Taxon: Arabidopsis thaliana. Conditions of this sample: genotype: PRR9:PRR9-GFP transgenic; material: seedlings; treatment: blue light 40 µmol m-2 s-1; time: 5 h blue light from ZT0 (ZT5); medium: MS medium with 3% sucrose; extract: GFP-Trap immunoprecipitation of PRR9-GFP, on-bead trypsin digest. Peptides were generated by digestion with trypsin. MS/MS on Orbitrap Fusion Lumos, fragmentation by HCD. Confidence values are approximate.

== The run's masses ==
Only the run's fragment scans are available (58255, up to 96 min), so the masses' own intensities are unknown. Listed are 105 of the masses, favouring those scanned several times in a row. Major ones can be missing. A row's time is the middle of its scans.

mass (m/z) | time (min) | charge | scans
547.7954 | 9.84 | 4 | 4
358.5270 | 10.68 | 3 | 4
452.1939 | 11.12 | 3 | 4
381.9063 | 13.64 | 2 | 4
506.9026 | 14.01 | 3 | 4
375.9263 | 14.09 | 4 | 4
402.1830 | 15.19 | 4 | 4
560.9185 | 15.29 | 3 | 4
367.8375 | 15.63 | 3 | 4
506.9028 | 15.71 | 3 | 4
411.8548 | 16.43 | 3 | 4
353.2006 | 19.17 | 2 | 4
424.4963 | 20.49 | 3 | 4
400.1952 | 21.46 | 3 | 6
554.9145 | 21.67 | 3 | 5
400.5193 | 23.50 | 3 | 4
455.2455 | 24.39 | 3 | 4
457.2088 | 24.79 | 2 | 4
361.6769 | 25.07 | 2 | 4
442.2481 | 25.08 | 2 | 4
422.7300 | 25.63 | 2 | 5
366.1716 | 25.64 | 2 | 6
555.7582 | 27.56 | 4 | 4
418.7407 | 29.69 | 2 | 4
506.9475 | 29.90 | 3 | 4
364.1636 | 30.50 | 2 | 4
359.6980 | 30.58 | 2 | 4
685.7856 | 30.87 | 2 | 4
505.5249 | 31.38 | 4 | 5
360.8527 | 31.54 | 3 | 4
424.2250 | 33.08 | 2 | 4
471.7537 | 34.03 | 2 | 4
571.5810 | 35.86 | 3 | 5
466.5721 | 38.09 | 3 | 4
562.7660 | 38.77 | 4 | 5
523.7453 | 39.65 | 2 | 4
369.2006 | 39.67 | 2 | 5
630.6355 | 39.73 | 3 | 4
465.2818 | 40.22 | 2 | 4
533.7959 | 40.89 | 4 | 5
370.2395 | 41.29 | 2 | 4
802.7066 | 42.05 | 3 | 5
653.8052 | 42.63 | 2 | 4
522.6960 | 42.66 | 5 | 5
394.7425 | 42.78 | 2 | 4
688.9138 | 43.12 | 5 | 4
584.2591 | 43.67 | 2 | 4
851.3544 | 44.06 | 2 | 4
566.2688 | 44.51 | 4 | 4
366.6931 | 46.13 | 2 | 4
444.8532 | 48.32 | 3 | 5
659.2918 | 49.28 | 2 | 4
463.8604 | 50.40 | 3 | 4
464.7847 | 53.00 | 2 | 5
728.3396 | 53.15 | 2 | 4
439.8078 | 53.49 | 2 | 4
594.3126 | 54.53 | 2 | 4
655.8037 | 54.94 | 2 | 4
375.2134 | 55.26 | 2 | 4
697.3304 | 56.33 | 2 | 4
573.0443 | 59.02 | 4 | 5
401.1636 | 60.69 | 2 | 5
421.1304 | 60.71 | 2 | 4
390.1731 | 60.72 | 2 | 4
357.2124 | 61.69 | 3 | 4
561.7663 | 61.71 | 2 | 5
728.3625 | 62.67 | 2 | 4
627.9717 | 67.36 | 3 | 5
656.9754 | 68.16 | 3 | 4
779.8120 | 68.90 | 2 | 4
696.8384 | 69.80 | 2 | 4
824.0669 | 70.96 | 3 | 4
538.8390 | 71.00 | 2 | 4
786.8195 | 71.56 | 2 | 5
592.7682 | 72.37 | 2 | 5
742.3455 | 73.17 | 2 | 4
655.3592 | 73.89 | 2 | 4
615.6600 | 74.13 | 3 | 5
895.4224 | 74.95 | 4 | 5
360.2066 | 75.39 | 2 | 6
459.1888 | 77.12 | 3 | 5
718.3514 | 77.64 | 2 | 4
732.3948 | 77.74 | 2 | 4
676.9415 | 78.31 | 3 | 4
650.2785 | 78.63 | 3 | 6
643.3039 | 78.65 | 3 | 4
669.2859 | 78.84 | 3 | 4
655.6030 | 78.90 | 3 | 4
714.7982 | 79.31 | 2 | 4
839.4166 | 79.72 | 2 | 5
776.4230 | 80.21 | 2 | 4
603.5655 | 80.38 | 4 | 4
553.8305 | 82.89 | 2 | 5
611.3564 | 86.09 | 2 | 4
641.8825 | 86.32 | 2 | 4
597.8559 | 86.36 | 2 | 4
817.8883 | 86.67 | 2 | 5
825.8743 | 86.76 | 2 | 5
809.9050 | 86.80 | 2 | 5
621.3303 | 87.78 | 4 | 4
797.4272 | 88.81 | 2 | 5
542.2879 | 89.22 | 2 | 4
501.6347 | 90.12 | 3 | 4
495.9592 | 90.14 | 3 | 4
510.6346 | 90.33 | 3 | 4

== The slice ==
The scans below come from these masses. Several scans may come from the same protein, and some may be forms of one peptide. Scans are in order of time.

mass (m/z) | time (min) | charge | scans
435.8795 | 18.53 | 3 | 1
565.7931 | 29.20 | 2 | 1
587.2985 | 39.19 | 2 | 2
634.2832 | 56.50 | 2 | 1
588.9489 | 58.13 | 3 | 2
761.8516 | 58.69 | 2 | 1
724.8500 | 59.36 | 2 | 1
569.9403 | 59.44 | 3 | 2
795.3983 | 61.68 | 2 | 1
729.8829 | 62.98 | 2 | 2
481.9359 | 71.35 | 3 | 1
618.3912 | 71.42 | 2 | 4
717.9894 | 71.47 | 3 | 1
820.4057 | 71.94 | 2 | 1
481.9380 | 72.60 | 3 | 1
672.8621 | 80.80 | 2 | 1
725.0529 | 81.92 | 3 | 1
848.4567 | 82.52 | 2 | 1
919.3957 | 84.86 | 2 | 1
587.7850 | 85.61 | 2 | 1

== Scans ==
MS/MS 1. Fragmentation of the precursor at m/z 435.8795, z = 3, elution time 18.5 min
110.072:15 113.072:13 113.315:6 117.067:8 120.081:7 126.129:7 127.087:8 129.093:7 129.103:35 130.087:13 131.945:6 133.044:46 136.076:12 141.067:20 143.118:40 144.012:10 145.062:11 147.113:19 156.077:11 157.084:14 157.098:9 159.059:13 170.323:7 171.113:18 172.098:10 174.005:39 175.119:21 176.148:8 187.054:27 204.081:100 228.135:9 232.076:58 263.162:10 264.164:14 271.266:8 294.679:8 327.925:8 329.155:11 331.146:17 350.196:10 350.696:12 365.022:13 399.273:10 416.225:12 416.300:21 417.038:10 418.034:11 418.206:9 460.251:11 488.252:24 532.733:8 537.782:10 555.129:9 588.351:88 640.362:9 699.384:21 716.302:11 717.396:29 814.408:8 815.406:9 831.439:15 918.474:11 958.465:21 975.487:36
Putative IDs:
1. C[Carbamidomethyl]AVGSNEGDRIK - 0.99
Ion assignments:
110.072 15 ?
113.072 13 ?
113.315 6 ?
117.067 8 internal-GS-CO
120.081 7 ?
126.129 7 ?
127.087 8 ?
129.093 7 ?
129.103 35 y1-H2O
130.087 13 y1-NH3
131.945 6 ?
133.044 46 a1
136.076 12 ?
141.067 20 ?
143.118 40 internal-AV-CO
144.012 10 ?
145.062 11 internal-GS
147.113 19 y1
156.077 11 ?
157.084 14 ?
157.098 9 internal-VG
159.059 13 ?
170.323 7 ?
171.113 18 internal-AV
172.098 10 ?
174.005 39 ?
175.119 21 ?
176.148 8 ?
187.054 27 ?
204.081 100 a2
228.135 9 internal-AVG
232.076 58 b2
263.162 10 ?
264.164 14 ?
271.266 8 ?
294.679 8 y5 2+
327.925 8 ?
329.155 11 ?
331.146 17 b3
350.196 10 y6-H2O 2+
350.696 12 ?
365.022 13 ?
399.273 10 y3-NH3
416.225 12 y7 2+
416.300 21 y3
417.038 10 ?
418.034 11 ?
418.206 9 ?
460.251 11 ?
488.252 24 y9 2+
532.733 8 ?
537.782 10 y10 2+
555.129 9 ?
588.351 88 y5
640.362 9 ?
699.384 21 y6-H2O
716.302 11 ?
717.396 29 y6
814.408 8 y7-NH3
815.406 9 ?
831.439 15 y7
918.474 11 y8
958.465 21 y9-NH3
975.487 36 y9

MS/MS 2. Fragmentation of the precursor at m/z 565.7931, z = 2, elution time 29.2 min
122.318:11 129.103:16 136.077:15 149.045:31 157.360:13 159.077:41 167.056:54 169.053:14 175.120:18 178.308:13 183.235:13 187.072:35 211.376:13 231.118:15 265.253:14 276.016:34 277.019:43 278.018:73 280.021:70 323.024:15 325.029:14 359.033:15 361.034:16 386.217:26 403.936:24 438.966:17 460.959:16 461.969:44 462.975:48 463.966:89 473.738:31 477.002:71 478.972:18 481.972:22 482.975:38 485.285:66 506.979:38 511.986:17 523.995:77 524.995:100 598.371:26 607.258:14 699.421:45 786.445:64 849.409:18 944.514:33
Putative IDs:
1. GEGTSTIVNPR - 0.99
Ion assignments:
122.318 11 ?
129.103 16 ?
136.077 15 ?
149.045 31 ?
157.360 13 ?
159.077 41 a2
167.056 54 ?
169.053 14 ?
175.120 18 y1
178.308 13 ?
183.235 13 ?
187.072 35 b2
211.376 13 ?
231.118 15 ?
265.253 14 ?
276.016 34 ?
277.019 43 ?
278.018 73 ?
280.021 70 ?
323.024 15 ?
325.029 14 ?
359.033 15 ?
361.034 16 ?
386.217 26 y3
403.936 24 ?
438.966 17 ?
460.959 16 ?
461.969 44 ?
462.975 48 ?
463.966 89 ?
473.738 31 ?
477.002 71 ?
478.972 18 ?
481.972 22 ?
482.975 38 ?
485.285 66 y4
506.979 38 ?
511.986 17 ?
523.995 77 ?
524.995 100 ?
598.371 26 y5
607.258 14 ?
699.421 45 y6
786.445 64 y7
849.409 18 ?
944.514 33 y9

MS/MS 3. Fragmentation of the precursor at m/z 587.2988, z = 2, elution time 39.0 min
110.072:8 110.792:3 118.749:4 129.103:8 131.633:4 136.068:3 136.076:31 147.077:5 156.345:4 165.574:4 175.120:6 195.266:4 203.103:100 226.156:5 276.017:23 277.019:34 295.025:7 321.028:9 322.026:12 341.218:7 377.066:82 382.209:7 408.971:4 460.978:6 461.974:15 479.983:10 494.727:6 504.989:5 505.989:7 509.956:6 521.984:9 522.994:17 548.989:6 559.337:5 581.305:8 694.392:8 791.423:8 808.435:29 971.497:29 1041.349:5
Putative IDs:
1. KPSPGNLNYPS - 0.99
Ion assignments:
110.072 8 ?
110.792 3 ?
118.749 4 ?
129.103 8 ?
131.633 4 ?
136.068 3 ?
136.076 31 immonium Y
147.077 5 ?
156.345 4 ?
165.574 4 ?
175.120 6 ?
195.266 4 ?
203.103 100 y2
226.156 5 b2
276.017 23 ?
277.019 34 ?
295.025 7 ?
321.028 9 ?
322.026 12 ?
341.218 7 ?
377.066 82 ?
382.209 7 internal-PGNL
408.971 4 ?
460.978 6 ?
461.974 15 ?
479.983 10 ?
494.727 6 ?
504.989 5 ?
505.989 7 ?
509.956 6 ?
521.984 9 ?
522.994 17 ?
548.989 6 ?
559.337 5 ?
581.305 8 b6
694.392 8 b7
791.423 8 ?
808.435 29 b8
971.497 29 b9
1041.349 5 ?

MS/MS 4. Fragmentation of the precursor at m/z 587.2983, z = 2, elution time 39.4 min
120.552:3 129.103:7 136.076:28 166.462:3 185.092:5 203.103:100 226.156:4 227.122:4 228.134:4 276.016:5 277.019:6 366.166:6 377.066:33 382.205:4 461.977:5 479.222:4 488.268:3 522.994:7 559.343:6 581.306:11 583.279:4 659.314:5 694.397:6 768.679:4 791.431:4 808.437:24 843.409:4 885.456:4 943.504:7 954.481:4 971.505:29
Same precursor as scan 3 and at about the same time. Shared peaks include scan 3's b2, b6, b7, b8, b9 and y2.
Putative IDs:
1. KPSPGNLNYPS - 0.99
Ion assignments:
120.552 3 ?
129.103 7 ?
136.076 28 immonium Y
166.462 3 ?
185.092 5 y2-H2O
203.103 100 y2
226.156 4 b2
227.122 4 ?
228.134 4 internal-NL
276.016 5 ?
277.019 6 ?
366.166 6 y3
377.066 33 ?
382.205 4 ?
461.977 5 ?
479.222 4 ?
488.268 3 ?
522.994 7 ?
559.343 6 ?
581.306 11 b6
583.279 4 ?
659.314 5 internal-PGNLNY
694.397 6 b7
768.679 4 ?
791.431 4 ?
808.437 24 b8
843.409 4 y8-H2O
885.456 4 ?
943.504 7 a9
954.481 4 b9-NH3
971.505 29 b9

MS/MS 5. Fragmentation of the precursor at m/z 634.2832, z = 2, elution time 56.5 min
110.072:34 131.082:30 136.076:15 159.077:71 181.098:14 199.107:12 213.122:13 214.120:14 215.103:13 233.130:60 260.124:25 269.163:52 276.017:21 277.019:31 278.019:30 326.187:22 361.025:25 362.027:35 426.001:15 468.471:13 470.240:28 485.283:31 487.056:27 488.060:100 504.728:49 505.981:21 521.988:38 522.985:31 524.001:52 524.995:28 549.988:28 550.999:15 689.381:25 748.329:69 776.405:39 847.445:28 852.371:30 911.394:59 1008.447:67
Putative IDs:
1. SATPYDYGSGHL - 0.99
Ion assignments:
110.072 34 immonium H
131.082 30 a2
136.076 15 immonium Y
159.077 71 b2
181.098 14 ?
199.107 12 ?
213.122 13 ?
214.120 14 ?
215.103 13 ?
233.130 60 ?
260.124 25 b3
269.163 52 y2
276.017 21 ?
277.019 31 ?
278.019 30 ?
326.187 22 y3
361.025 25 ?
362.027 35 ?
426.001 15 ?
468.471 13 ?
470.240 28 y5
485.283 31 ?
487.056 27 ?
488.060 100 ?
504.728 49 y9 2+
505.981 21 ?
521.988 38 ?
522.985 31 ?
524.001 52 ?
524.995 28 ?
549.988 28 ?
550.999 15 ?
689.381 25 ?
748.329 69 y7
776.405 39 ?
847.445 28 ?
852.371 30 ?
911.394 59 y8
1008.447 67 y9

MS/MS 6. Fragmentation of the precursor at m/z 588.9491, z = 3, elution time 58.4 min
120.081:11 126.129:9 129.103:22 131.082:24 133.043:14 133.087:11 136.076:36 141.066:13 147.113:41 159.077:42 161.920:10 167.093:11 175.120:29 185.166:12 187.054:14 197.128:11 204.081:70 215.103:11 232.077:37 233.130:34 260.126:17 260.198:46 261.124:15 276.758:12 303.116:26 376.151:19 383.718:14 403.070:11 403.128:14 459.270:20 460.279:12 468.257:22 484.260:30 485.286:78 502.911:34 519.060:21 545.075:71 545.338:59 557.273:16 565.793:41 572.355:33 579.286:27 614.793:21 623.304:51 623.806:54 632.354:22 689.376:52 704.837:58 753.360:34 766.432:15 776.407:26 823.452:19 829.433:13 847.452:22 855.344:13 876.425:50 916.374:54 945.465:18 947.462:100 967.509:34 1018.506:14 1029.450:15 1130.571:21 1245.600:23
Compared with scan 5, the neutral mass is about 497.27 Da heavier. Recurring here: that scan's b2 and b3. Moved by the same mass, divided by the ion's charge: that scan's y2 to 766.432 (y6 here), y3 to 823.452 (y7 here), y5 to 967.509 (y9 here), y7 to 1245.600 (y11 here), y9 2+ to 753.360 (y13 2+ here).
Putative IDs:
1. SATPYDYGSGH[Carbamidomethyl]LNLGR - 0.90
Ion assignments:
120.081 11 ?
126.129 9 ?
129.103 22 ?
131.082 24 a2
133.043 14 ?
133.087 11 ?
136.076 36 immonium Y
141.066 13 b2-H2O
147.113 41 ?
159.077 42 b2
161.920 10 ?
167.093 11 ?
175.120 29 y1
185.166 12 ?
187.054 14 ?
197.128 11 ?
204.081 70 ?
215.103 11 ?
232.077 37 ?
233.130 34 ?
260.126 17 b3
260.198 46 ?
261.124 15 ?
276.758 12 ?
303.116 26 ?
376.151 19 internal-PYD
383.718 14 y6 2+
403.070 11 ?
403.128 14 ?
459.270 20 y4
460.279 12 ?
468.257 22 ?
484.260 30 y9 2+
485.286 78 ?
502.911 34 ?
519.060 21 ?
545.075 71 ?
545.338 59 ?
557.273 16 y10-NH3 2+
565.793 41 y10 2+
572.355 33 y5
579.286 27 ?
614.793 21 y11-NH3 2+
623.304 51 y11 2+
623.806 54 y11 2+ 13C
632.354 22 ?
689.376 52 ?
704.837 58 y12 2+
753.360 34 y13 2+
766.432 15 y6
776.407 26 ?
823.452 19 y7
829.433 13 ?
847.452 22 ?
855.344 13 b8
876.425 50 ?
916.374 54 ?
945.465 18 ?
947.462 100 ?
967.509 34 y9
1018.506 14 ?
1029.450 15 ?
1130.571 21 y10
1245.600 23 y11

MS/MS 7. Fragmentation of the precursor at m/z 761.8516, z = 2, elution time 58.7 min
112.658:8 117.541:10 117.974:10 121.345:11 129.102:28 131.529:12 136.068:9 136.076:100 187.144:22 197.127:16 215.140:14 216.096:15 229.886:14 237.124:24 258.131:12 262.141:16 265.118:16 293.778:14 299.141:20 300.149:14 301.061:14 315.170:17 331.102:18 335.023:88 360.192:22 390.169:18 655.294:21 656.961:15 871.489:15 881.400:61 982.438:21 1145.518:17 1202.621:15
Putative IDs:
1. LTYYTPEYETKD - 0.99
Ion assignments:
112.658 8 ?
117.541 10 ?
117.974 10 ?
121.345 11 ?
129.102 28 ?
131.529 12 ?
136.068 9 ?
136.076 100 immonium Y
187.144 22 a2
197.127 16 b2-H2O
215.140 14 b2
216.096 15 ?
229.886 14 ?
237.124 24 internal-TY-CO
258.131 12 ?
262.141 16 y2
265.118 16 internal-TY
293.778 14 ?
299.141 20 ?
300.149 14 ?
301.061 14 ?
315.170 17 ?
331.102 18 ?
335.023 88 ?
360.192 22 b3-H2O
390.169 18 internal-PEY
655.294 21 y5
656.961 15 ?
871.489 15 ?
881.400 61 y7
982.438 21 y8
1145.518 17 y9
1202.621 15 ?

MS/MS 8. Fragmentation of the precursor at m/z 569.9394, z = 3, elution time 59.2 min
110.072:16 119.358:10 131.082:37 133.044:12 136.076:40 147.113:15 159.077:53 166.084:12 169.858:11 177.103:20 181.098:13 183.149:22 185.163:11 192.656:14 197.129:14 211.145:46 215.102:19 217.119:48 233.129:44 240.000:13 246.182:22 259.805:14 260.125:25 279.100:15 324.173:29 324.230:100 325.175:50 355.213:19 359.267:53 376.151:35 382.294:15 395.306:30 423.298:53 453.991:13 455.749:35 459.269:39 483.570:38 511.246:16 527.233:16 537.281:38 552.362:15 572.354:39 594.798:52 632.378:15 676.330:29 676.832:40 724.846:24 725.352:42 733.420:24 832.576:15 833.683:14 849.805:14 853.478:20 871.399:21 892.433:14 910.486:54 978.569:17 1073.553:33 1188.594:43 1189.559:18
Compared with scan 6, this peptide measures about 57.03 Da lighter. Shared peaks include scan 6's b2, b3, y4 and y5. Moved by the same mass, divided by the ion's charge: that scan's y6 2+ to 355.213, y9 to 910.486, y9 2+ to 455.749, y10 to 1073.553, y10 2+ to 537.281.
Putative IDs:
1. SATPYDYGSGHLNLGR - 0.99
Ion assignments:
110.072 16 immonium H
119.358 10 ?
131.082 37 a2
133.044 12 ?
136.076 40 immonium Y
147.113 15 ?
159.077 53 b2
166.084 12 ?
169.858 11 ?
177.103 20 ?
181.098 13 ?
183.149 22 ?
185.163 11 ?
192.656 14 ?
197.129 14 ?
211.145 46 ?
215.102 19 ?
217.119 48 ?
233.129 44 ?
240.000 13 ?
246.182 22 ?
259.805 14 ?
260.125 25 b3
279.100 15 ?
324.173 29 ?
324.230 100 ?
325.175 50 ?
355.213 19 y6 2+
359.267 53 ?
376.151 35 internal-PYD
382.294 15 ?
395.306 30 ?
423.298 53 ?
453.991 13 ?
455.749 35 y9 2+
459.269 39 y4
483.570 38 y13 3+
511.246 16 ?
527.233 16 ?
537.281 38 y10 2+
552.362 15 ?
572.354 39 y5
594.798 52 y11 2+
632.378 15 ?
676.330 29 y12 2+
676.832 40 y12 2+ 13C
724.846 24 y13 2+
725.352 42 ?
733.420 24 ?
832.576 15 ?
833.683 14 ?
849.805 14 ?
853.478 20 y8
871.399 21 ?
892.433 14 ?
910.486 54 y9
978.569 17 ?
1073.553 33 y10
1188.594 43 y11
1189.559 18 ?

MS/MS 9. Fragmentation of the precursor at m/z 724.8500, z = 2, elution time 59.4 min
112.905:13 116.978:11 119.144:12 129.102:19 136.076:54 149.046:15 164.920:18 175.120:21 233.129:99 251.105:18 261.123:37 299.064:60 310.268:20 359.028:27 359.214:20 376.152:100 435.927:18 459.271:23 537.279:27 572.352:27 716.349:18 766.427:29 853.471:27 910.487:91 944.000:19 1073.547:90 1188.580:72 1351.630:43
Compared with scan 8, the neutral mass is about 259.11 Da lighter. The peaks in common include scan 8's y4, y5, y8, y9, y10, y10 2+ and y11.
Putative IDs:
1. PYDYGSGHLNLGR - 0.99
Ion assignments:
112.905 13 ?
116.978 11 ?
119.144 12 ?
129.102 19 ?
136.076 54 immonium Y
149.046 15 ?
164.920 18 ?
175.120 21 y1
233.129 99 a2
251.105 18 ?
261.123 37 b2
299.064 60 ?
310.268 20 ?
359.028 27 ?
359.214 20 ?
376.152 100 b3
435.927 18 ?
459.271 23 y4
537.279 27 y10 2+
572.352 27 y5
716.349 18 precursor-NH3 2+
766.427 29 y7
853.471 27 y8
910.487 91 y9
944.000 19 ?
1073.547 90 y10
1188.580 72 y11
1351.630 43 y12

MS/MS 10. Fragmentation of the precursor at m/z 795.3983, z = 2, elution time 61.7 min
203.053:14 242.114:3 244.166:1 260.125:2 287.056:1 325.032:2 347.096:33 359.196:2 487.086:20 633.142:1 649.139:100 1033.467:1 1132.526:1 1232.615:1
Putative IDs:
1. STAVVVESVESEEPK - 0.90
Ion assignments:
203.053 14 ?
242.114 3 b3-H2O
244.166 1 y2
260.125 2 b3
287.056 1 ?
325.032 2 ?
347.096 33 ?
359.196 2 b4
487.086 20 ?
633.142 1 ?
649.139 100 ?
1033.467 1 y9
1132.526 1 y10
1232.615 1 ?

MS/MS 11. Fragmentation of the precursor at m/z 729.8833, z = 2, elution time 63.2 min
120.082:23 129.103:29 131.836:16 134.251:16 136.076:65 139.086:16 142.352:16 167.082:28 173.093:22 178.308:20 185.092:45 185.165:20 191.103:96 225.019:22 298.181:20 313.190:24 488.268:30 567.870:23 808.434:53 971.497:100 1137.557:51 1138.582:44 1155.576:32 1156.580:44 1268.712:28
Against scan 3, this peptide measures about 285.17 Da heavier. The peaks in common include scan 3's b8 and b9. Moved by the same mass: that scan's y2 to 488.268 (y5 here).
Putative IDs:
1. KPSPGNLNYPSITA - 0.90
Ion assignments:
120.082 23 ?
129.103 29 ?
131.836 16 ?
134.251 16 ?
136.076 65 immonium Y
139.086 16 ?
142.352 16 ?
167.082 28 internal-PS-H2O
173.093 22 y2-H2O
178.308 20 ?
185.092 45 internal-PS
185.165 20 ?
191.103 96 y2
225.019 22 ?
298.181 20 ?
313.190 24 b3
488.268 30 y5
567.870 23 ?
808.434 53 b8
971.497 100 b9
1137.557 51 b11-H2O
1138.582 44 ?
1155.576 32 b11
1156.580 44 b11 13C
1268.712 28 ?

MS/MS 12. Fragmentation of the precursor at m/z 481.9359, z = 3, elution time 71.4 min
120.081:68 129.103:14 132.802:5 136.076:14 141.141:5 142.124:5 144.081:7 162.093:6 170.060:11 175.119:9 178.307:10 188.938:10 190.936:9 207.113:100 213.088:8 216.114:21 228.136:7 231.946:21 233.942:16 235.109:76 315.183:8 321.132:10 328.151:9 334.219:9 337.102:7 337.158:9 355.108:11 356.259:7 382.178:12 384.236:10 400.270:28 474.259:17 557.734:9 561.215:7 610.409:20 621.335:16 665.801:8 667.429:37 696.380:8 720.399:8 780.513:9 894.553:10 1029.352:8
Putative IDs:
1. SFSDLNLGPIPKR - 0.99
Ion assignments:
120.081 68 immonium F
129.103 14 ?
132.802 5 ?
136.076 14 ?
141.141 5 ?
142.124 5 ?
144.081 7 ?
162.093 6 ?
170.060 11 ?
175.119 9 y1
178.307 10 ?
188.938 10 ?
190.936 9 ?
207.113 100 a2
213.088 8 ?
216.114 21 ?
228.136 7 internal-LN
231.946 21 ?
233.942 16 ?
235.109 76 b2
315.183 8 ?
321.132 10 ?
328.151 9 ?
334.219 9 y6 2+
337.102 7 ?
337.158 9 ?
355.108 11 ?
356.259 7 ?
382.178 12 ?
384.236 10 ?
400.270 28 y3
474.259 17 ?
557.734 9 ?
561.215 7 ?
610.409 20 y5
621.335 16 ?
665.801 8 ?
667.429 37 y6
696.380 8 ?
720.399 8 ?
780.513 9 y7
894.553 10 y8
1029.352 8 ?

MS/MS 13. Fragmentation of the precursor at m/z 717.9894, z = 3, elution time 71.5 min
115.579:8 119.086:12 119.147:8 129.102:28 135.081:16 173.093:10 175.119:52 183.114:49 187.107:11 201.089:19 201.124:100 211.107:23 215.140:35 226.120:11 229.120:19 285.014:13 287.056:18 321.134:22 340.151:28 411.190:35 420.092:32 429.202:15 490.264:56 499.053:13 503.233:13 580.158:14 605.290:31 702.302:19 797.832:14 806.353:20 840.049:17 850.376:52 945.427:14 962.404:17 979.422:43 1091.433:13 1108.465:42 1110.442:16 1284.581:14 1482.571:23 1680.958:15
Putative IDs:
1. EVEAIKDC[Carbamidomethyl]VEEMNDTVDR - 0.99
Ion assignments:
115.579 8 ?
119.086 12 ?
119.147 8 ?
129.102 28 ?
135.081 16 ?
173.093 10 internal-EA-CO
175.119 52 y1
183.114 49 ?
187.107 11 ?
201.089 19 internal-EA
201.124 100 a2
211.107 23 b2-H2O
215.140 35 ?
226.120 11 ?
229.120 19 b2
285.014 13 ?
287.056 18 ?
321.134 22 ?
340.151 28 b3-H2O
411.190 35 b4-H2O
420.092 32 ?
429.202 15 b4
490.264 56 y4
499.053 13 ?
503.233 13 internal-KDC[Carbamidomethyl]V
580.158 14 ?
605.290 31 y5
702.302 19 y6-NH3
797.832 14 ?
806.353 20 ?
840.049 17 ?
850.376 52 y7
945.427 14 b8
962.404 17 y8-NH3
979.422 43 y8
1091.433 13 y9-NH3
1108.465 42 y9
1110.442 16 ?
1284.581 14 b11-H2O
1482.571 23 y12
1680.958 15 ?

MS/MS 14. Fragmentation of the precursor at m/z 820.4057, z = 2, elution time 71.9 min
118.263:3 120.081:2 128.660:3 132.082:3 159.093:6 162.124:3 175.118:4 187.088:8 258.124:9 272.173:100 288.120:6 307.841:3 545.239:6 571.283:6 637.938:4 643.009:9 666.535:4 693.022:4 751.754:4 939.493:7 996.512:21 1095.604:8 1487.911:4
Putative IDs:
1. AWTDAVGPTGLPSDPR - 0.90
Ion assignments:
118.263 3 ?
120.081 2 ?
128.660 3 ?
132.082 3 ?
159.093 6 immonium W
162.124 3 ?
175.118 4 y1
187.088 8 ?
258.124 9 b2
272.173 100 y2
288.120 6 internal-TDA
307.841 3 ?
545.239 6 b5
571.283 6 y5
637.938 4 ?
643.009 9 ?
666.535 4 ?
693.022 4 ?
751.754 4 ?
939.493 7 y9
996.512 21 y10
1095.604 8 ?
1487.911 4 ?

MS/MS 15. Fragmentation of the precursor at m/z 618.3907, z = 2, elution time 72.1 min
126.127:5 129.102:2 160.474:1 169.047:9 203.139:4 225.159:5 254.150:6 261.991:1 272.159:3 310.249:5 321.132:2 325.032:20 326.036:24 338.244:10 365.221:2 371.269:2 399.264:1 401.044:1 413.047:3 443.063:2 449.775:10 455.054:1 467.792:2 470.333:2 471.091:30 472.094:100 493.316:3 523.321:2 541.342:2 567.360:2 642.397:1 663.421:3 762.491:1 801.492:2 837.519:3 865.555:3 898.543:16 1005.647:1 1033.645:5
Putative IDs:
1. GTIVGIKPAPVIA - 0.90
Ion assignments:
126.127 5 ?
129.102 2 ?
160.474 1 ?
169.047 9 ?
203.139 4 y2
225.159 5 ?
254.150 6 b3-H2O
261.991 1 ?
272.159 3 b3
310.249 5 ?
321.132 2 ?
325.032 20 ?
326.036 24 ?
338.244 10 ?
365.221 2 ?
371.269 2 ?
399.264 1 y4
401.044 1 ?
413.047 3 ?
443.063 2 ?
449.775 10 ?
455.054 1 ?
467.792 2 b10 2+
470.333 2 ?
471.091 30 ?
472.094 100 ?
493.316 3 ?
523.321 2 b6-H2O
541.342 2 b6
567.360 2 y6
642.397 1 ?
663.421 3 ?
762.491 1 ?
801.492 2 ?
837.519 3 b9
865.555 3 y9
898.543 16 ?
1005.647 1 a11
1033.645 5 b11

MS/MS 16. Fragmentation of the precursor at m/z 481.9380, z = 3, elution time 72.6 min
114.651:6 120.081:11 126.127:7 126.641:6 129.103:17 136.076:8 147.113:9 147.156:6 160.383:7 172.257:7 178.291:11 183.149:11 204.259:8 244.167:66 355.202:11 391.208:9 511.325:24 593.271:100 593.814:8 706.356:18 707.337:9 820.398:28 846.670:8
Putative IDs:
1. RSFSDLNLGPIPK - 0.99
Ion assignments:
114.651 6 ?
120.081 11 immonium F
126.127 7 ?
126.641 6 ?
129.103 17 y1-H2O
136.076 8 ?
147.113 9 y1
147.156 6 ?
160.383 7 ?
172.257 7 ?
178.291 11 ?
183.149 11 ?
204.259 8 ?
244.167 66 y2
355.202 11 ?
391.208 9 b3
511.325 24 y5
593.271 100 b5
593.814 8 ?
706.356 18 b6
707.337 9 ?
820.398 28 b7
846.670 8 ?

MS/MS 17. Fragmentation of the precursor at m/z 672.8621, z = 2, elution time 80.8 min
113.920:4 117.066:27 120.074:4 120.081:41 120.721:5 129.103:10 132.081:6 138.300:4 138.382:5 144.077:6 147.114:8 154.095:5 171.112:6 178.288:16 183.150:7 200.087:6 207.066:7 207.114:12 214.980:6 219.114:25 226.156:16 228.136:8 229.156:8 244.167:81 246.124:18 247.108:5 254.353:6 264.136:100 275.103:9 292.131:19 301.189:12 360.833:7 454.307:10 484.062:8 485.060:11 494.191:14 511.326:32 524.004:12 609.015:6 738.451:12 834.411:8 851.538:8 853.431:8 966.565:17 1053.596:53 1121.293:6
Against scan 16, this peptide measures about 99.08 Da lighter. The peaks in common include that scan's y1, y2 and y5. Moved by the same mass: that scan's b3 to 292.131 (b2 here), b5 to 494.191 (b4 here).
Putative IDs:
1. [Carbamidomethyl]-SFSDLNLGPIPK - 0.50
2. something unlisted - 0.50
Ion assignments:
113.920 4 ?
117.066 27 a1
120.074 4 ?
120.081 41 immonium F
120.721 5 ?
129.103 10 y1-H2O
132.081 6 ?
138.300 4 ?
138.382 5 ?
144.077 6 ?
147.114 8 y1
154.095 5 ?
171.112 6 internal-LG
178.288 16 ?
183.150 7 ?
200.087 6 ?
207.066 7 ?
207.114 12 ?
214.980 6 ?
219.114 25 ?
226.156 16 y2-H2O
228.136 8 internal-LN
229.156 8 ?
244.167 81 y2
246.124 18 ?
247.108 5 ?
254.353 6 ?
264.136 100 a2
275.103 9 ?
292.131 19 b2
301.189 12 ?
360.833 7 ?
454.307 10 y4
484.062 8 ?
485.060 11 ?
494.191 14 b4
511.326 32 y5
524.004 12 ?
609.015 6 ?
738.451 12 y7
834.411 8 b7
851.538 8 y8
853.431 8 ?
966.565 17 y9
1053.596 53 y10
1121.293 6 ?

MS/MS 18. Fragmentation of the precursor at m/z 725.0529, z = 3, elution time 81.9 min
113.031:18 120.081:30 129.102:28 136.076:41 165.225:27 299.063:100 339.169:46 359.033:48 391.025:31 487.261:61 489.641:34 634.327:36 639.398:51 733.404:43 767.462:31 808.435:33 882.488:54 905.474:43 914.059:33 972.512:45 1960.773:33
Putative IDs:
1. KPSPGNLNYPSITAVFPTNR - 0.90
Ion assignments:
113.031 18 ?
120.081 30 immonium F
129.102 28 ?
136.076 41 immonium Y
165.225 27 ?
299.063 100 ?
339.169 46 ?
359.033 48 ?
391.025 31 ?
487.261 61 y4
489.641 34 ?
634.327 36 y5
639.398 51 ?
733.404 43 y6
767.462 31 ?
808.435 33 b8
882.488 54 ?
905.474 43 y8
914.059 33 ?
972.512 45 ?
1960.773 33 ?

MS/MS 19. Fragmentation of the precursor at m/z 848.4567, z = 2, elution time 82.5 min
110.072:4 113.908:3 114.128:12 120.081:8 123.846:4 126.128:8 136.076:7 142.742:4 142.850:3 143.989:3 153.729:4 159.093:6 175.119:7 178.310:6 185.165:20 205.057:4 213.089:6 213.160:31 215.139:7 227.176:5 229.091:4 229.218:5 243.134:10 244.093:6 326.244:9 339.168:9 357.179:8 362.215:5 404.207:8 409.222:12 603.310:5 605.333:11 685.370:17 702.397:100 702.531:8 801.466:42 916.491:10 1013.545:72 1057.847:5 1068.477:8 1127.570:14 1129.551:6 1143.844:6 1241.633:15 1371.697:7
Putative IDs:
1. VLLENNPDVPPVFSR - 0.99
Ion assignments:
110.072 4 ?
113.908 3 ?
114.128 12 ?
120.081 8 immonium F
123.846 4 ?
126.128 8 ?
136.076 7 ?
142.742 4 ?
142.850 3 ?
143.989 3 ?
153.729 4 ?
159.093 6 ?
175.119 7 y1
178.310 6 ?
185.165 20 a2
205.057 4 ?
213.089 6 internal-PD
213.160 31 b2
215.139 7 internal-LE-CO
227.176 5 internal-LL
229.091 4 ?
229.218 5 ?
243.134 10 internal-LE
244.093 6 internal-EN
326.244 9 b3
339.168 9 internal-LEN-H2O
357.179 8 internal-LEN
362.215 5 ?
404.207 8 ?
409.222 12 y3
603.310 5 ?
605.333 11 internal-PDVPPV
685.370 17 y6-NH3
702.397 100 y6
702.531 8 ?
801.466 42 y7
916.491 10 y8
1013.545 72 y9
1057.847 5 ?
1068.477 8 ?
1127.570 14 ?
1129.551 6 ?
1143.844 6 ?
1241.633 15 y11
1371.697 7 ?

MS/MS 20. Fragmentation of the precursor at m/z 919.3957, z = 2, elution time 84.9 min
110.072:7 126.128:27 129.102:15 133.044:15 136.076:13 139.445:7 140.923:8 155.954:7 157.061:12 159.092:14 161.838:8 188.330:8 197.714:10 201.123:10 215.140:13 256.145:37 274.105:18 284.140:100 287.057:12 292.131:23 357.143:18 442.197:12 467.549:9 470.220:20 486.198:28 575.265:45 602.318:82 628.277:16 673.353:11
Putative IDs: unknown

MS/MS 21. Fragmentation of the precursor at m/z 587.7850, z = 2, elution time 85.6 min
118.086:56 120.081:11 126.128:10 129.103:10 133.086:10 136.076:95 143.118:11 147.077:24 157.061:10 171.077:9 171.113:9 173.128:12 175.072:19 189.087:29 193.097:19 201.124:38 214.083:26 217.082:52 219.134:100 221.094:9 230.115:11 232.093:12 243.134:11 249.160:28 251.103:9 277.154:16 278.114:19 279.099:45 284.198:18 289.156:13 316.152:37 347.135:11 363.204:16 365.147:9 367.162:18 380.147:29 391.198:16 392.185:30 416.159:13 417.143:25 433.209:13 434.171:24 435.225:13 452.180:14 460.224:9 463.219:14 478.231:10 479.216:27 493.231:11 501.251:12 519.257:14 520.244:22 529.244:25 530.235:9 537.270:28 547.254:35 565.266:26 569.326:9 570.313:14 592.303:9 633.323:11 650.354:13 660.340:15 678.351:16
Putative IDs:
1. SSGYGLIYDTV - 0.99
Ion assignments:
118.086 56 y1
120.081 11 ?
126.128 10 ?
129.103 10 ?
133.086 10 ?
136.076 95 immonium Y
143.118 11 internal-GL-CO
147.077 24 a2
157.061 10 b2-H2O
171.077 9 ?
171.113 9 internal-GL
173.128 12 ?
175.072 19 b2
189.087 29 internal-DT-CO
193.097 19 internal-GY-CO
201.124 38 y2-H2O
214.083 26 b3-H2O
217.082 52 internal-DT
219.134 100 y2
221.094 9 internal-GY
230.115 11 ?
232.093 12 b3
243.134 11 ?
249.160 28 internal-IY-CO
251.103 9 internal-YD-CO
277.154 16 internal-IY
278.114 19 internal-GYG
279.099 45 internal-YD
284.198 18 internal-GLI
289.156 13 ?
316.152 37 y3-H2O
347.135 11 ?
363.204 16 ?
365.147 9 internal-SGYG
367.162 18 ?
380.147 29 internal-YDT
391.198 16 internal-GYGL
392.185 30 internal-IYD
416.159 13 ?
417.143 25 ?
433.209 13 ?
434.171 24 b5-H2O
435.225 13 ?
452.180 14 b5
460.224 9 ?
463.219 14 ?
478.231 10 ?
479.216 27 y4-H2O
493.231 11 internal-IYDT
501.251 12 ?
519.257 14 ?
520.244 22 ?
529.244 25 ?
530.235 9 ?
537.270 28 a6
547.254 35 b6-H2O
565.266 26 b6
569.326 9 ?
570.313 14 ?
592.303 9 y5-H2O
633.323 11 ?
650.354 13 a7
660.340 15 b7-H2O
678.351 16 b7

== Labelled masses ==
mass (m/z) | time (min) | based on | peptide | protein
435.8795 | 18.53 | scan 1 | C[Carbamidomethyl]AVGSNEGDRIK | SBT1.6
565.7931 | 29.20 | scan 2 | GEGTSTIVNPR | FTSZ2-1
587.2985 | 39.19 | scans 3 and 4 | KPSPGNLNYPS | SBT1.6
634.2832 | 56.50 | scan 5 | SATPYDYGSGHL | SBT1.6
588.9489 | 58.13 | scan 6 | SATPYDYGSGH[Carbamidomethyl]LNLGR | SBT1.6
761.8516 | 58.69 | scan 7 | LTYYTPEYETKD | rbcL
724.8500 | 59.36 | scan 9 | PYDYGSGHLNLGR | SBT1.6
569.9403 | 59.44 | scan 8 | SATPYDYGSGHLNLGR | SBT1.6
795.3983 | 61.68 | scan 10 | STAVVVESVESEEPK | Leukocyte receptor cluster-like protein (A0A1P8B457)
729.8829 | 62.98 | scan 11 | KPSPGNLNYPSITA | SBT1.6
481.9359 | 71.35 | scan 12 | SFSDLNLGPIPKR | SBT1.6
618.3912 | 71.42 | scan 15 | GTIVGIKPAPVIA | SBT1.6
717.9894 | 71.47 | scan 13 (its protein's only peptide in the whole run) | EVEAIKDC[Carbamidomethyl]VEEMNDTVDR | Ripening-related protein-like (Q8L8T0) (rests on one peptide)
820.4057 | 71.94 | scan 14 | AWTDAVGPTGLPSDPR | SBT1.6
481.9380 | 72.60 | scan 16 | RSFSDLNLGPIPK | SBT1.6
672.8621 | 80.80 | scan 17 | [Carbamidomethyl]-SFSDLNLGPIPK (uncertain) | SBT1.6, if the peptide is right
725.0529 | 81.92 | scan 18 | KPSPGNLNYPSITAVFPTNR | SBT1.6
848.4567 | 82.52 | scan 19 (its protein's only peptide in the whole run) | VLLENNPDVPPVFSR | RH36 (rests on one peptide)
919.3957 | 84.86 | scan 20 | unassigned | -
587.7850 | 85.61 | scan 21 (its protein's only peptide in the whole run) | SSGYGLIYDTV | RPS24B (rests on one peptide)

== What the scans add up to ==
- Scans 1, 3, 4, 5, 6, 8, 9, 11, 12, 14, 15, 16 and 18: 11 peptides of Subtilisin-like protease SBT1.6 (SBT1.6, O49607). These scans cover residues 139-152, 443-454, 471-483, 512-527, 589-604 and 648-667 of its 764 residues. Scan 17 may belong here too.